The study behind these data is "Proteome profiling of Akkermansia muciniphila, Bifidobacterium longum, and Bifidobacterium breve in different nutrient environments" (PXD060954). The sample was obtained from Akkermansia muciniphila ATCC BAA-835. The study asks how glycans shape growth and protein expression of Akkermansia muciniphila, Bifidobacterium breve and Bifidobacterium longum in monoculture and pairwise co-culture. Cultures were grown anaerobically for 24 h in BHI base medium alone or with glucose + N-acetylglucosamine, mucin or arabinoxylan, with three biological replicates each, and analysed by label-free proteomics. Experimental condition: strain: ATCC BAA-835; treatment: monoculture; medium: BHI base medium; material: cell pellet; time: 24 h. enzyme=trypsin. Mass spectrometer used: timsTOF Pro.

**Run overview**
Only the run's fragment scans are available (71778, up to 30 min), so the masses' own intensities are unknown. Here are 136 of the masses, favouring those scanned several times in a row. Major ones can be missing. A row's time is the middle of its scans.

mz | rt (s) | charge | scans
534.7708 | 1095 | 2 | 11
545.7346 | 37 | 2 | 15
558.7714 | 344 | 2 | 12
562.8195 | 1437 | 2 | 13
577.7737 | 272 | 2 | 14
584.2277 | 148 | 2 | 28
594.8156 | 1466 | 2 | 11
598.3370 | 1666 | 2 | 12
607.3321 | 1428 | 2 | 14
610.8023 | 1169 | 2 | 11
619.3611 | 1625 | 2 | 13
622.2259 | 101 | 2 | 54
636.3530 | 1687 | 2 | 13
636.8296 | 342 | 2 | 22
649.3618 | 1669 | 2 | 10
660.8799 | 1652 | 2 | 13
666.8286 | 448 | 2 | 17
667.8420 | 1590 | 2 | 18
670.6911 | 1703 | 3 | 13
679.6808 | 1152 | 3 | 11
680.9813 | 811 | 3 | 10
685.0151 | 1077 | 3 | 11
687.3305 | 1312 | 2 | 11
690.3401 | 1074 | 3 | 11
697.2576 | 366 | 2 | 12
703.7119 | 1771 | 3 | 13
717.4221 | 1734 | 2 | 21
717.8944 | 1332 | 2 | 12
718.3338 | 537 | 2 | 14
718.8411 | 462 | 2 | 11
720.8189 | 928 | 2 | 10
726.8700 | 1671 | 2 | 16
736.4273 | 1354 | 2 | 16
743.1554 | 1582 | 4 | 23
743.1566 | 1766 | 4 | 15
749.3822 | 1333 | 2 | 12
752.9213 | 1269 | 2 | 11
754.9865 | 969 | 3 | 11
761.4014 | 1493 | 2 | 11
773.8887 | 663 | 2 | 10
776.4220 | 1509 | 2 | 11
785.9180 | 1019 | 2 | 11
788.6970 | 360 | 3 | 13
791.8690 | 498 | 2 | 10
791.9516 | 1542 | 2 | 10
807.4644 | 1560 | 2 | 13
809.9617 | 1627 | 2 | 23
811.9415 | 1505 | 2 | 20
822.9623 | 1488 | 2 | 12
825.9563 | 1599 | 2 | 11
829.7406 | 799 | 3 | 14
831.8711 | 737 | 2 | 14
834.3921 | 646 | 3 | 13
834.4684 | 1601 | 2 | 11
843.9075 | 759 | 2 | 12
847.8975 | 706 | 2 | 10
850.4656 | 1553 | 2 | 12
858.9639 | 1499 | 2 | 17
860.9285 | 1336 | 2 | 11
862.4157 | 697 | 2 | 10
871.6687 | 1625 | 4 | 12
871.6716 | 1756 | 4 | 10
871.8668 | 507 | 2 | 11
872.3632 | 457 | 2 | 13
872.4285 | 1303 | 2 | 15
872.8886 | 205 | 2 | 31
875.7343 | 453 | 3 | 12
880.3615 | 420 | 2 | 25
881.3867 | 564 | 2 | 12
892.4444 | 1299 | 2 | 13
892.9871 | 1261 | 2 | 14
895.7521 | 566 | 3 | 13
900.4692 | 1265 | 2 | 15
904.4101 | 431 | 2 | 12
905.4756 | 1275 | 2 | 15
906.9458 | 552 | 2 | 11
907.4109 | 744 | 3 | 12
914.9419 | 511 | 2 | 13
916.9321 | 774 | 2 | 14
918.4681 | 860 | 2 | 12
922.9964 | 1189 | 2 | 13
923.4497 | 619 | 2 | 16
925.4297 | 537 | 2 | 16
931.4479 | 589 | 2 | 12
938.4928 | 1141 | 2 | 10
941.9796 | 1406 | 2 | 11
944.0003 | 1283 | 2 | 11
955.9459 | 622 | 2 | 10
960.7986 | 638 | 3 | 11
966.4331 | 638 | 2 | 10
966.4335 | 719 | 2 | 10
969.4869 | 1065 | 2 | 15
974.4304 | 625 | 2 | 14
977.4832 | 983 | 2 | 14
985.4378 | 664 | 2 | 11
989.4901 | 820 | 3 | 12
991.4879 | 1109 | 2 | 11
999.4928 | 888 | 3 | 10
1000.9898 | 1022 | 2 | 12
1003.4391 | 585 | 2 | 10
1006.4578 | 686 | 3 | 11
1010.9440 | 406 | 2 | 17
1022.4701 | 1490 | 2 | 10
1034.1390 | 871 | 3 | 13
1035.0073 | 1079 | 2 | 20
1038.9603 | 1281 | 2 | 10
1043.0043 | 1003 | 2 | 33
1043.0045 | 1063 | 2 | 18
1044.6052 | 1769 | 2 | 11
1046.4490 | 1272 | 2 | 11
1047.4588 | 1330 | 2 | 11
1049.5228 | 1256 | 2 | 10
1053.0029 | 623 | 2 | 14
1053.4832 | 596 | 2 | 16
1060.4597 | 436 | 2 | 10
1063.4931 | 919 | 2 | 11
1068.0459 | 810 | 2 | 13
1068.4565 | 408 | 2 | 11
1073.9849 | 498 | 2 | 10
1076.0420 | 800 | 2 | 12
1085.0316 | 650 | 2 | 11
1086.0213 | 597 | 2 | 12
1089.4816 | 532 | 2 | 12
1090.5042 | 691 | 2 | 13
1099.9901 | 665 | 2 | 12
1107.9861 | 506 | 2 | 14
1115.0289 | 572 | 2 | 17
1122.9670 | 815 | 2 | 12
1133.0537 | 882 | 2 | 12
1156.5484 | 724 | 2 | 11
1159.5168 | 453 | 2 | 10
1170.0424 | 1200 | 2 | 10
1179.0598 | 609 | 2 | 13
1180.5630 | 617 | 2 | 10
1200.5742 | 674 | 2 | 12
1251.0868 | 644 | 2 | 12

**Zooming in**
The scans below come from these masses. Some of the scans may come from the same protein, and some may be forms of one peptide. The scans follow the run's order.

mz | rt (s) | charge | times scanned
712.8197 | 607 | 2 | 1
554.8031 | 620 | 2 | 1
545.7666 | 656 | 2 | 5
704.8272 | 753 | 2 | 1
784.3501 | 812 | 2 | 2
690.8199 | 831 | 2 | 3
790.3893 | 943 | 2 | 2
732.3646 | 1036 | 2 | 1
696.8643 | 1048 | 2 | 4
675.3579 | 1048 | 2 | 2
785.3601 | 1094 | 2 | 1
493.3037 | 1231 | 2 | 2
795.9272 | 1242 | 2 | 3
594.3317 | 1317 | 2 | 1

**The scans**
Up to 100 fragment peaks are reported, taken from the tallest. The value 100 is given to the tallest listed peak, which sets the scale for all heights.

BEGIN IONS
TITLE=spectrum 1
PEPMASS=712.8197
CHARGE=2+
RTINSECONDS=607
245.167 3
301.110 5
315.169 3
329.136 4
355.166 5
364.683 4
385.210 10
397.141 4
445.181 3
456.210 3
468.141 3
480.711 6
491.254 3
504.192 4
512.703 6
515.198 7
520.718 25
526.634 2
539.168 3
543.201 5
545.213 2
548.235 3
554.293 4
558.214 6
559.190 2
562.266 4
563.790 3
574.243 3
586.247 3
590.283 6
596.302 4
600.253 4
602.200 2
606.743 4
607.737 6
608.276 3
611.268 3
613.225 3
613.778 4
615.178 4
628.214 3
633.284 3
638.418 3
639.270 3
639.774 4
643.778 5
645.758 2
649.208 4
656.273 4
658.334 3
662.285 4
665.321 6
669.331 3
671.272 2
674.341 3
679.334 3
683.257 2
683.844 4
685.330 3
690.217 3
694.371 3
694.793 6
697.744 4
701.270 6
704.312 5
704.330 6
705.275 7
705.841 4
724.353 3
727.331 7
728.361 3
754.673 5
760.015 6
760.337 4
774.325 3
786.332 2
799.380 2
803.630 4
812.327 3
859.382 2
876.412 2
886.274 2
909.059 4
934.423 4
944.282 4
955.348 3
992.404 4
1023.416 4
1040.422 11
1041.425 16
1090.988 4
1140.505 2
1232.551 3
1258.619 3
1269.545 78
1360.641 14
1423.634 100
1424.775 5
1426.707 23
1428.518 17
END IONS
Labelled peaks:
385.21  b4
520.72  y8^2
586.25  y4
596.30  b6
606.74  y10^2
683.26  y5-H2O
701.27  y5
704.31  p-NH3^2
724.35  b7
812.33  y6-NH3
1023.42  y8-NH3
1040.42  y8
Ranking:
1. VLGDPNQDEYM[+15.9949]K (highly likely, 90%)
Source protein: beta-N-acetylhexosaminidase (Amuc_1815, B2UN22)

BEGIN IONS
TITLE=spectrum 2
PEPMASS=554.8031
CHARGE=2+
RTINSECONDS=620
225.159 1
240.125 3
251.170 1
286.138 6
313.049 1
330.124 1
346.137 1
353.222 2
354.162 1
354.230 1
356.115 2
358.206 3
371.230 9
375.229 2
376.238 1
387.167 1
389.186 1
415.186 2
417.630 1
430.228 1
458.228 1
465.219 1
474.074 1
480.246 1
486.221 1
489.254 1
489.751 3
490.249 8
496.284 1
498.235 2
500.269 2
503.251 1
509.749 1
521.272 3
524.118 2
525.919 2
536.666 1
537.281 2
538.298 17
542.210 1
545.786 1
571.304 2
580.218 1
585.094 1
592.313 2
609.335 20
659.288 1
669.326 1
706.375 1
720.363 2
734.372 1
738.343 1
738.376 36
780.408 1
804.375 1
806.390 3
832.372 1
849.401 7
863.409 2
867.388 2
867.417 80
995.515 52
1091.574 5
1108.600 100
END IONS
Labelled peaks:
225.16  b2-NH3
353.22  b3-H2O
358.21  y3-NH3
371.23  b3
375.23  y3
489.25  y8-H2O^2
489.75  y8-NH3^2
500.27  b4
521.27  y4-NH3
538.30  y4
571.30  b5
592.31  y5-NH3
609.34  y5
706.38  a6
720.36  y6-H2O
734.37  b6
738.38  y6
804.38  b7-NH3
849.40  y7-H2O
867.42  y7
995.52  y8
1108.60  p
Ranking:
1. LKEEAYSLR (almost certain, 99%)
Source protein: beta-N-acetylhexosaminidase (Amuc_1815, B2UN22)

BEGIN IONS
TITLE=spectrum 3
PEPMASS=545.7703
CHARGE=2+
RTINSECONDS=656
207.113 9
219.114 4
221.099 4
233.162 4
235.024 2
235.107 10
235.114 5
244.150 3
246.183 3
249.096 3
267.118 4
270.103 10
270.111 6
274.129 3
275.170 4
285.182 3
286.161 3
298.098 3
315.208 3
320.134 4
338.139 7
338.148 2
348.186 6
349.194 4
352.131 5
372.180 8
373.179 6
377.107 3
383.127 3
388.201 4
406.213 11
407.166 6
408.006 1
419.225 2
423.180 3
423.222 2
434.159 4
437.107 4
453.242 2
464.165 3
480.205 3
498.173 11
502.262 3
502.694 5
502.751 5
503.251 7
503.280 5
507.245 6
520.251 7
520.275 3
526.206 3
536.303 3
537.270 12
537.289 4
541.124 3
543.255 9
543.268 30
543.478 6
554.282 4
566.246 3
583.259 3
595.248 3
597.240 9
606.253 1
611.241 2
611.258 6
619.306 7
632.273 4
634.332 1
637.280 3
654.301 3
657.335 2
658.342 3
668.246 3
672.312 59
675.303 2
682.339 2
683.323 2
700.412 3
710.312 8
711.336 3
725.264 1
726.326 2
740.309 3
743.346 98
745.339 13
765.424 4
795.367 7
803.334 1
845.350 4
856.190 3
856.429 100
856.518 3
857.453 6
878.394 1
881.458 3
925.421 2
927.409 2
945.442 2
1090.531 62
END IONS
Labelled peaks:
207.11  a2
235.11  b2
246.18  y2
270.10  int HC[+57.0215]-CO
298.10  int HC[+57.0215]
348.19  b3
372.18  y6^2
388.20  y3-H2O
406.21  y3
419.23  b4
423.18  b7^2
498.17  int AEHC[+57.0215]
502.26  y8^2
526.21  int EHC[+57.0215]V
543.27  y4
654.30  y5-H2O
672.31  y5
726.33  y6-NH3
743.35  y6
845.35  b7
856.43  y7
1090.53  p
Ranking:
1. SFLAEHC[+57.0215]VK (almost certain, 99%)
Source protein: beta-N-acetylhexosaminidase (Amuc_1815, B2UN22)

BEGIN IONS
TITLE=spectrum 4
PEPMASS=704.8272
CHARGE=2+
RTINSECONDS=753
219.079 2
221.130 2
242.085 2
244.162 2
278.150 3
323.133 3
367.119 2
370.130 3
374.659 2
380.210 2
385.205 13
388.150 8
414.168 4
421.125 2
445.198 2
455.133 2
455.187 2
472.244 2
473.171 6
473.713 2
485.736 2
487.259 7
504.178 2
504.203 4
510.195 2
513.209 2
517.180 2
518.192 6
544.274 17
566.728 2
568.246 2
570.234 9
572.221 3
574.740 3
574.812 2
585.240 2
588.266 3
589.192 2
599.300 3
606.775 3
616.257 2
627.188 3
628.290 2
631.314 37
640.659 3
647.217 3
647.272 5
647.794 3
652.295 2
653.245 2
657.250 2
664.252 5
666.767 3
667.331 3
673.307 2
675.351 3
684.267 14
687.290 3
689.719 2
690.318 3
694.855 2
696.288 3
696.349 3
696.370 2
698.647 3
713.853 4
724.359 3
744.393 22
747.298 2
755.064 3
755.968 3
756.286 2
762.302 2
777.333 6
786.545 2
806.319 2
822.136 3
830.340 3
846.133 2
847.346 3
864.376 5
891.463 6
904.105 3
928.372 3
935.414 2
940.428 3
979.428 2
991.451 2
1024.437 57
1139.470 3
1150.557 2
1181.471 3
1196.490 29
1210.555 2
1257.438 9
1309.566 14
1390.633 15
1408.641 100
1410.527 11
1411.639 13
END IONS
Against scan 1, the neutral mass is about 15.99 Da lighter. Recurring here: that scan's b4 and b7. Moved by the same mass: scan 1's y8 to 1024.44.
Labelled peaks:
278.15  y2
385.21  b4
455.19  y7-H2O^2
504.20  y8-NH3^2
570.23  y9^2
724.36  b7
1024.44  y8
1139.47  y9
1196.49  y10
1309.57  y11
1408.64  p
Ranking:
1. VLGDPNQDEYMK (highly likely, 90%)
Source protein: beta-N-acetylhexosaminidase (Amuc_1815, B2UN22)

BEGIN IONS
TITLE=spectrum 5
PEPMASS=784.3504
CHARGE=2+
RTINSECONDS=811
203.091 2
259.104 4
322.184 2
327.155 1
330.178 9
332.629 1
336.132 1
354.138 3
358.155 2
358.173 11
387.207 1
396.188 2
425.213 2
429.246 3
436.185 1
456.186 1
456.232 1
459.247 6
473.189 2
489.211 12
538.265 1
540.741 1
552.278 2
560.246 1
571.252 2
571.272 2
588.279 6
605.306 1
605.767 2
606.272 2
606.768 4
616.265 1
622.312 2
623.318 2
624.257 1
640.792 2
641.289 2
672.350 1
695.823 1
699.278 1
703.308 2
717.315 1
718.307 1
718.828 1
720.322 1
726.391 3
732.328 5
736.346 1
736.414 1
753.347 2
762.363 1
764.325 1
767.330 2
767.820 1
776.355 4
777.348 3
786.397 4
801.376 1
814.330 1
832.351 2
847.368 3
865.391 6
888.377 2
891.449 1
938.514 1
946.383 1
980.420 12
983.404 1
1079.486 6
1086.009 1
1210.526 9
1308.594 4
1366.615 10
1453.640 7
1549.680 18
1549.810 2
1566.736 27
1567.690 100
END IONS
Labelled peaks:
259.10  b3
322.18  y2
330.18  a4
358.17  b4
387.21  int GVMV
459.25  y3
489.21  b5
571.25  b6-NH3
588.28  b6
605.77  y9^2
606.27  y9^2+i
622.31  y4
703.31  b7
718.83  y12-NH3^2
736.35  y5
814.33  b8-H2O
832.35  b8
847.37  y6-H2O
865.39  y6
946.38  b9
980.42  y7
1079.49  y8
1210.53  y9
1366.62  y11
1453.64  y12
1567.69  p
Ranking:
1. NSGVMVDENYHFR (almost certain, 99%)
Source protein: beta-N-acetylhexosaminidase (Amuc_1815, B2UN22)

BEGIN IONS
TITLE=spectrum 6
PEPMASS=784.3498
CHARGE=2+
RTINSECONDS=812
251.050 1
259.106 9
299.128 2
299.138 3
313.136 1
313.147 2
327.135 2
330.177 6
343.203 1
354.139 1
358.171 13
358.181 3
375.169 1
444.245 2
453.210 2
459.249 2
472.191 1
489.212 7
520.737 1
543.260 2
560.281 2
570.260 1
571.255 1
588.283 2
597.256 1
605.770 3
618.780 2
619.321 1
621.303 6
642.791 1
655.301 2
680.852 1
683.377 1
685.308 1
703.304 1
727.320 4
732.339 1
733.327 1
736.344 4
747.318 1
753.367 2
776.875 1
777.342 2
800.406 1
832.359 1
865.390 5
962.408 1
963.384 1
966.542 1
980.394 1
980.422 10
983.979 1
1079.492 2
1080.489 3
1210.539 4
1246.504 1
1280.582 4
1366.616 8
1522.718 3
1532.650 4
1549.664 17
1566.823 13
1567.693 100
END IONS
The same precursor as scan 5 and at about the same time. The peaks in common include that scan's y3, y5, y6, y7, y8, y9, y9^2 and y11.
Labelled peaks:
259.11  b3
330.18  a4
358.17  b4
375.17  int SGVM
459.25  y3
472.19  b5-NH3
489.21  b5
560.28  a6
570.26  b6-H2O
571.26  b6-NH3
588.28  b6
597.26  y9-NH3^2
605.77  y9^2
655.30  y10^2
685.31  b7-H2O
703.30  b7
727.32  y12^2
736.34  y5
832.36  b8
865.39  y6
962.41  y7-H2O
963.38  y7-NH3
980.42  y7
1079.49  y8
1080.49  y8+i
1210.54  y9
1246.50  b11
1366.62  y11
1567.69  p
Ranking:
1. NSGVMVDENYHFR (almost certain, 99%)
Source protein: beta-N-acetylhexosaminidase (Amuc_1815, B2UN22)

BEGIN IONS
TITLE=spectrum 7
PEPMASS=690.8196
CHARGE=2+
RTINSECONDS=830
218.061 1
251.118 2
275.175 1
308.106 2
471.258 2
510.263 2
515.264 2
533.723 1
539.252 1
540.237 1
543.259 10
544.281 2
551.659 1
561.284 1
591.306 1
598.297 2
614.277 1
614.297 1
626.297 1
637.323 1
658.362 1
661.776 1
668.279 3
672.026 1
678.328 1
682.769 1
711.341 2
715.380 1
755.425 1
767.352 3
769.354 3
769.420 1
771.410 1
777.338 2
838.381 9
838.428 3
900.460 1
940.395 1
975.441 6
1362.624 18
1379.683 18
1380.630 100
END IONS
Labelled peaks:
543.26  b4
614.30  b5
626.30  y10^2
668.28  y5
767.35  y6
838.38  y7
975.44  y8
1380.63  p
Ranking:
1. EYIHAVEFC[+57.0215]GR (almost certain, 99%)
Source protein: beta-N-acetylhexosaminidase (Amuc_1815, B2UN22)

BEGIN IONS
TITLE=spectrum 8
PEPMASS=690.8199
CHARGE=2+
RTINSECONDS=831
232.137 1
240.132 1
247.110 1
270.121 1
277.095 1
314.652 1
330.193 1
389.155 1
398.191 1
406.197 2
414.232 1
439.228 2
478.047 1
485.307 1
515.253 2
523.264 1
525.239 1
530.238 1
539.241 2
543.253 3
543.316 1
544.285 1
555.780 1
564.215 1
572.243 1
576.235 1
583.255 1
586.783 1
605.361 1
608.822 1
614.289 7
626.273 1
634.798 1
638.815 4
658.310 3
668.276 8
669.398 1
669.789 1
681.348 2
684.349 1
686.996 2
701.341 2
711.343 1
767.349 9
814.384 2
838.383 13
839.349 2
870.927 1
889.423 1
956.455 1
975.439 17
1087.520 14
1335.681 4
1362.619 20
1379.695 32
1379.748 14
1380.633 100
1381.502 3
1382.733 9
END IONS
Same precursor as scan 7 and at about the same time. The peaks in common include that scan's b4, b5, y5, y6, y7 and y8.
Labelled peaks:
232.14  y2
406.20  b3
525.24  b4-H2O
539.24  y4
543.25  b4
614.29  b5
668.28  y5
767.35  y6
838.38  y7
975.44  y8
1380.63  p
Ranking:
1. EYIHAVEFC[+57.0215]GR (almost certain, 99%)
Source protein: beta-N-acetylhexosaminidase (Amuc_1815, B2UN22)

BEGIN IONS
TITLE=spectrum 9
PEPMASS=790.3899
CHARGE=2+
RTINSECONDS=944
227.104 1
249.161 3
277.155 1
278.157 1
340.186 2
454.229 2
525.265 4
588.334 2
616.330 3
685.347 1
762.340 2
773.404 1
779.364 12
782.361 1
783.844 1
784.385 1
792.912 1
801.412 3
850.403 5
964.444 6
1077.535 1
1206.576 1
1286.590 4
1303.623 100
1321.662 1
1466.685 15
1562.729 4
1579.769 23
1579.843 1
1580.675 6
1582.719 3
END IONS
Labelled peaks:
249.16  a2
277.16  b2
340.19  int PEL
454.23  int PELN
525.27  int PELNA
588.33  a5
616.33  b5
762.34  y6-NH3
779.36  y6
784.39  b7-NH3
801.41  b7
850.40  y7
964.44  y8
1077.54  y9
1206.58  y10
1286.59  b11-H2O
1303.62  y11
1466.69  y12
1579.77  p
Ranking:
1. IYPELNAPENYTR (almost certain, 99%)
Source protein: beta-N-acetylhexosaminidase (Amuc_1815, B2UN22)

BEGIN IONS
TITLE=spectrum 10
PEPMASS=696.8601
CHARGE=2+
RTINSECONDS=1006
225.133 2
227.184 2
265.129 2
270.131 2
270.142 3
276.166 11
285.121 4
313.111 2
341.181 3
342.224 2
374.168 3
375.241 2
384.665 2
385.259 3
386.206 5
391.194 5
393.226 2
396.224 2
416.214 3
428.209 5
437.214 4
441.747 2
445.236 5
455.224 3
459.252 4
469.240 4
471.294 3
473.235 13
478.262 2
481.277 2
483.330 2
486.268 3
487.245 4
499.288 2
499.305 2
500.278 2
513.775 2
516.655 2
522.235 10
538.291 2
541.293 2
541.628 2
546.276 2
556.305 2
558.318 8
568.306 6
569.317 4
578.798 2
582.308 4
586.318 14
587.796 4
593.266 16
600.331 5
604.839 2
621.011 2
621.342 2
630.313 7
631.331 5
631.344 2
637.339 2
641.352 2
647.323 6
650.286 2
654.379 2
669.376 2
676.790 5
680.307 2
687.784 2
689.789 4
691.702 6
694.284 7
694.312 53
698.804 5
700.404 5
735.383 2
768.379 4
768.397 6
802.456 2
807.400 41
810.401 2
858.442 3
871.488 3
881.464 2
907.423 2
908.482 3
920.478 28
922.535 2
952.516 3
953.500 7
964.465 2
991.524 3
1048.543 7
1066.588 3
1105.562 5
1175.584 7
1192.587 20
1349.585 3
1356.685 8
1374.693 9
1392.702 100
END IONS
Labelled peaks:
270.14  b3-H2O
276.17  y2
374.17  y3-NH3
391.19  y3
445.24  a6
455.22  b6-H2O
473.24  b6
522.24  y4
568.31  b7-H2O
586.32  b7
587.80  y12-H2O^2
593.27  y5
647.32  y13^2
694.31  y6
807.40  y7
871.49  b10
920.48  y8
991.52  y9
1048.54  y10
1105.56  y11
1175.58  y12-NH3
1192.59  y12
Ranking:
1. VTSGGALITAMDTR (almost certain, 99%)
Source protein: beta-N-acetylhexosaminidase (Amuc_1815, B2UN22)
Another precursor seems to contribute: VELRPVDSGLAALHQEVQK/3 at m/z 697.05, with y5 631.34, y6 768.40, y8 952.52, b9 953.50, b10 1066.59

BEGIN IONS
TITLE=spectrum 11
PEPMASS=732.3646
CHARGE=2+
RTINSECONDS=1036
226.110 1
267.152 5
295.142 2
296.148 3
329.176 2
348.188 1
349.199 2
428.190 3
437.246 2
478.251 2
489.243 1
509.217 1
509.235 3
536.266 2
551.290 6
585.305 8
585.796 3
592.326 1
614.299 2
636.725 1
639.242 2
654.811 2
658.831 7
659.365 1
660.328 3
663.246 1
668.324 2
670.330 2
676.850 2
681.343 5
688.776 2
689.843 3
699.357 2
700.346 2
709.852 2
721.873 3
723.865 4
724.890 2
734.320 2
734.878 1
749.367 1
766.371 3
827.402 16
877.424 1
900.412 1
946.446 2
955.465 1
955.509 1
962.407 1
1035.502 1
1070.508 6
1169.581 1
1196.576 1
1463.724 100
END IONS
Labelled peaks:
267.15  a2
295.14  b2
437.25  y3
478.25  y7^2
509.24  b4
551.29  y4
585.31  y9^2
658.83  y10^2
681.34  y5-NH3
723.87  p-NH3^2
766.37  b6
827.40  y6
955.51  y7
1070.51  y8
1169.58  y9
1463.72  p
Ranking:
1. FFVDKEFNYVR (almost certain, 99%)
Source protein: beta-N-acetylhexosaminidase (Amuc_1815, B2UN22)

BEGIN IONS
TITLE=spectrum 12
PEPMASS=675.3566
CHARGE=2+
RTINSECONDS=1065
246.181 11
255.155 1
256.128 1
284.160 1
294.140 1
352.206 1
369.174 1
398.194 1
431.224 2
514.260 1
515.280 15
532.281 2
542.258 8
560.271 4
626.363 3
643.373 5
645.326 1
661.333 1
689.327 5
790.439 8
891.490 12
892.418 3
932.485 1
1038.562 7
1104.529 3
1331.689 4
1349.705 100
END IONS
Labelled peaks:
515.28  y5
542.26  b5-H2O
560.27  b5
645.33  y6-NH3
790.44  y7
1349.71  p
Ranking:
1. EYPGLKFAAEPK (about even, 50%)
Source protein: a variant or close relative of beta-N-acetylhexosaminidase (Amuc_1815, B2UN22), if the peptide is right

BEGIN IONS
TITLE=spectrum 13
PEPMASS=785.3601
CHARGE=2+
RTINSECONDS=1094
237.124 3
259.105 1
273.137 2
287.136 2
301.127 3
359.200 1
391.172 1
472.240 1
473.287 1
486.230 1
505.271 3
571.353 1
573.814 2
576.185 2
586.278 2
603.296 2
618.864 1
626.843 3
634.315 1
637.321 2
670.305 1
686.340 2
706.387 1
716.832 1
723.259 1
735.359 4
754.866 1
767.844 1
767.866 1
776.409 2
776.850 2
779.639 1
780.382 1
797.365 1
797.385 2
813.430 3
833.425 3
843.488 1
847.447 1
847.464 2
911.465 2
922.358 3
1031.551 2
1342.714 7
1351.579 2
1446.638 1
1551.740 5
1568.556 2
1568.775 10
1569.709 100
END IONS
Labelled peaks:
273.14  a2
301.13  b2
576.19  b4
716.83  y12^2
723.26  b5
776.85  p-NH3^2
847.46  y8
1569.71  p
Ranking:
1. HYC[+57.0215]DFPTLFNGAK (highly likely, 90%)
Source protein: beta-N-acetylhexosaminidase (Amuc_1815, B2UN22)

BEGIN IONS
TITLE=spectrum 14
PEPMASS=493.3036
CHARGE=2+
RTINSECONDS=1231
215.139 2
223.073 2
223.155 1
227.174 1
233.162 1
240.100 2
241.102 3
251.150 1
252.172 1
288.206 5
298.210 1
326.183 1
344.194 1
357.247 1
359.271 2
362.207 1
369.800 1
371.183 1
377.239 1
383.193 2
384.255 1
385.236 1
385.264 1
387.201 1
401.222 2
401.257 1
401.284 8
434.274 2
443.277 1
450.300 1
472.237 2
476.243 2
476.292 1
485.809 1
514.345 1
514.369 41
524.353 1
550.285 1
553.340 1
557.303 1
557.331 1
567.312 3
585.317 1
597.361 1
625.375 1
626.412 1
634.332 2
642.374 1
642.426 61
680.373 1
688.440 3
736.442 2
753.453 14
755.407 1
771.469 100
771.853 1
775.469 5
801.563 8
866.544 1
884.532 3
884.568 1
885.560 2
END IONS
Labelled peaks:
215.14  b2
227.17  int LL
288.21  y2
384.26  y3-NH3
401.28  y3
472.24  b4
514.37  y4
567.31  b5-H2O
585.32  b5
642.43  y5
753.45  y6-H2O
771.47  y6
866.54  y7-H2O
Ranking:
1. TLEQLLLR (almost certain, 99%)
Source protein: beta-N-acetylhexosaminidase (Amuc_1815, B2UN22)

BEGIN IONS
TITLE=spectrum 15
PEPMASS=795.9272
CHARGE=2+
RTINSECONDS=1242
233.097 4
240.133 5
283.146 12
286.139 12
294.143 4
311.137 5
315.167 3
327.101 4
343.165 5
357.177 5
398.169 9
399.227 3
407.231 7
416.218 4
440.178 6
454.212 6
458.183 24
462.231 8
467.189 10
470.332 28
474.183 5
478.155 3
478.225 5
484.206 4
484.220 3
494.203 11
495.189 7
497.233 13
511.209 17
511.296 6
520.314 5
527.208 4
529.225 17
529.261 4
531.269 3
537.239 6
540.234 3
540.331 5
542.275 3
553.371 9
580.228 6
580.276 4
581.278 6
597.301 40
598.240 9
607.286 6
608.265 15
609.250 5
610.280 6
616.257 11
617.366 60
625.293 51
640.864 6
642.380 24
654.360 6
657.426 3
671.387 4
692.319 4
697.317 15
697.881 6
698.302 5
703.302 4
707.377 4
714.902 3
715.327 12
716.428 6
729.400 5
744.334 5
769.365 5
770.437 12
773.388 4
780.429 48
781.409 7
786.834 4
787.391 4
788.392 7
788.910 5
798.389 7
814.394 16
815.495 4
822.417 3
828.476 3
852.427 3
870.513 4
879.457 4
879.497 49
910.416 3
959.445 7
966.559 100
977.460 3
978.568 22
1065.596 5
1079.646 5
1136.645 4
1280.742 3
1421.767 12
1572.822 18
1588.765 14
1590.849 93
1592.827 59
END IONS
Labelled peaks:
283.15  a2
311.14  b2
315.17  int SNL
398.17  b3
462.23  int FSNL
470.33  y4
494.20  b4-H2O
495.19  b4-NH3
497.23  int PVQGD
540.33  y10^2
597.30  a5
607.29  b5-H2O
608.27  b5-NH3
625.29  b5
640.86  y12^2
642.38  y6
770.44  y7
966.56  y9
1079.65  y10
1590.85  p
Ranking:
1. YFSNLPVQGDPLLK (almost certain, 99%)
Source protein: beta-N-acetylhexosaminidase (Amuc_1815, B2UN22)

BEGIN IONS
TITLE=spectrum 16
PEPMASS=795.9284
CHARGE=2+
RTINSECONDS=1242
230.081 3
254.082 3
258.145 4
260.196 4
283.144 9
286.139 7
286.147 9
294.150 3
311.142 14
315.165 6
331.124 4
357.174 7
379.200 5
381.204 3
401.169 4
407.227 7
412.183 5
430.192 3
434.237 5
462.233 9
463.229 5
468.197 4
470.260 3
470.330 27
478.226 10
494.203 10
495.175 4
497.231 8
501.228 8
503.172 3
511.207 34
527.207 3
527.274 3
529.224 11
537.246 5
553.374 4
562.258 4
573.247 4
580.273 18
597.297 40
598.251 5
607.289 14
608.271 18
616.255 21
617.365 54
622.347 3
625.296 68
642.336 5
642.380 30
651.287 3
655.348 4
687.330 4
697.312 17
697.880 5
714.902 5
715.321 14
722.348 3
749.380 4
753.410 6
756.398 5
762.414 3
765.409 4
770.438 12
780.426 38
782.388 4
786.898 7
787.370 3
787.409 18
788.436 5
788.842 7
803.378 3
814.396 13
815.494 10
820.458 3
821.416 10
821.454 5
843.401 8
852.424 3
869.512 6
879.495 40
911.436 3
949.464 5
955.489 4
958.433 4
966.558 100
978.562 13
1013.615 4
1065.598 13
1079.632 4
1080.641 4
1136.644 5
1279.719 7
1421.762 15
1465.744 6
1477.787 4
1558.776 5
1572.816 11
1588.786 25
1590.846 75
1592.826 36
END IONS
The same precursor as scan 15 and at about the same time. Shared peaks include that scan's b2, b5, y4, y6, y7, y9 and y10.
Labelled peaks:
260.20  y2
283.14  a2
311.14  b2
315.17  int SNL
462.23  int FSNL
470.33  y4
494.20  b4-H2O
497.23  int PVQGD
597.30  a5
607.29  b5-H2O
608.27  b5-NH3
625.30  b5
642.38  y6
722.35  b6
753.41  y7-NH3
770.44  y7
787.41  p-NH3^2
821.42  b7
869.51  y8
966.56  y9
1079.63  y10
1080.64  y10+i
1590.85  p
Ranking:
1. YFSNLPVQGDPLLK (almost certain, 99%)
Source protein: beta-N-acetylhexosaminidase (Amuc_1815, B2UN22)

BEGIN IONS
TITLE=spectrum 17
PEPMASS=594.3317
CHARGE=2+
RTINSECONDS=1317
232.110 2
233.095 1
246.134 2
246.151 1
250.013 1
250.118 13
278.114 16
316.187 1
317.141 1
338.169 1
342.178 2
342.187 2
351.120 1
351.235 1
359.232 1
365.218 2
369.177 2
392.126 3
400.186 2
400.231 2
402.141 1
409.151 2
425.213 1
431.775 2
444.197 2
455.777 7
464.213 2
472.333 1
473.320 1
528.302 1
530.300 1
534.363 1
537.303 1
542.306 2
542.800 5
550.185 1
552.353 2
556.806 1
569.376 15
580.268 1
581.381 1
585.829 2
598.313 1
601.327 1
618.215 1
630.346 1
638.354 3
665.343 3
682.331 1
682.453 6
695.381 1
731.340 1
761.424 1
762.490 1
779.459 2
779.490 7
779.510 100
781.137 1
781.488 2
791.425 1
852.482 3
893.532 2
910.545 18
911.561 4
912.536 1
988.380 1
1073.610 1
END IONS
Labelled peaks:
246.15  y2
250.12  a2
278.11  b2
359.23  y3
392.13  b3-NH3
409.15  b3
455.78  y8^2
534.36  int PLPLI
537.30  y9^2
552.35  y5-NH3
569.38  y5
585.83  p-NH3^2
682.45  y6
762.49  y7-NH3
779.51  y7
893.53  y8-NH3
910.55  y8
1073.61  y9
Ranking:
1. NYMPLPLIAR (almost certain, 99%)
Source protein: beta-N-acetylhexosaminidase (Amuc_1815, B2UN22)

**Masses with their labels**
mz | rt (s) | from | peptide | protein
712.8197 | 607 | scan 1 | VLGDPNQDEYM[+15.9949]K | beta-N-acetylhexosaminidase (B2UN22)
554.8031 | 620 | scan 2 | LKEEAYSLR | beta-N-acetylhexosaminidase (B2UN22)
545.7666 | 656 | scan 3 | SFLAEHC[+57.0215]VK | beta-N-acetylhexosaminidase (B2UN22)
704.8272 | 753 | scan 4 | VLGDPNQDEYMK | beta-N-acetylhexosaminidase (B2UN22)
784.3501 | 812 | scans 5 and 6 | NSGVMVDENYHFR | beta-N-acetylhexosaminidase (B2UN22)
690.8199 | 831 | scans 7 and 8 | EYIHAVEFC[+57.0215]GR | beta-N-acetylhexosaminidase (B2UN22)
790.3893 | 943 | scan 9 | IYPELNAPENYTR | beta-N-acetylhexosaminidase (B2UN22)
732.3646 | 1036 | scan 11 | FFVDKEFNYVR | beta-N-acetylhexosaminidase (B2UN22)
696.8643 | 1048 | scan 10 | VTSGGALITAMDTR | beta-N-acetylhexosaminidase (B2UN22)
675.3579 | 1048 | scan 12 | EYPGLKFAAEPK (uncertain) | a variant or close relative of beta-N-acetylhexosaminidase (B2UN22), if the peptide is right
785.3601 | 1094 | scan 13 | HYC[+57.0215]DFPTLFNGAK | beta-N-acetylhexosaminidase (B2UN22)
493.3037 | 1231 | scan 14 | TLEQLLLR | beta-N-acetylhexosaminidase (B2UN22)
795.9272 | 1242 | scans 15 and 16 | YFSNLPVQGDPLLK | beta-N-acetylhexosaminidase (B2UN22)
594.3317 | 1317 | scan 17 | NYMPLPLIAR | beta-N-acetylhexosaminidase (B2UN22)

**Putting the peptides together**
- Scans 1, 2, 3, 4, 5, 6, 7, 8, 9, 10, 11, 13, 14, 15, 16 and 17: 12 peptides of beta-N-acetylhexosaminidase (Amuc_1815, B2UN22). These scans cover residues 91-99, 124-146, 154-161, 191-200, 229-241, 336-346, 461-486, 502-512, 572-584 and 658-670 of its 728 residues. Scan 12 may belong here too.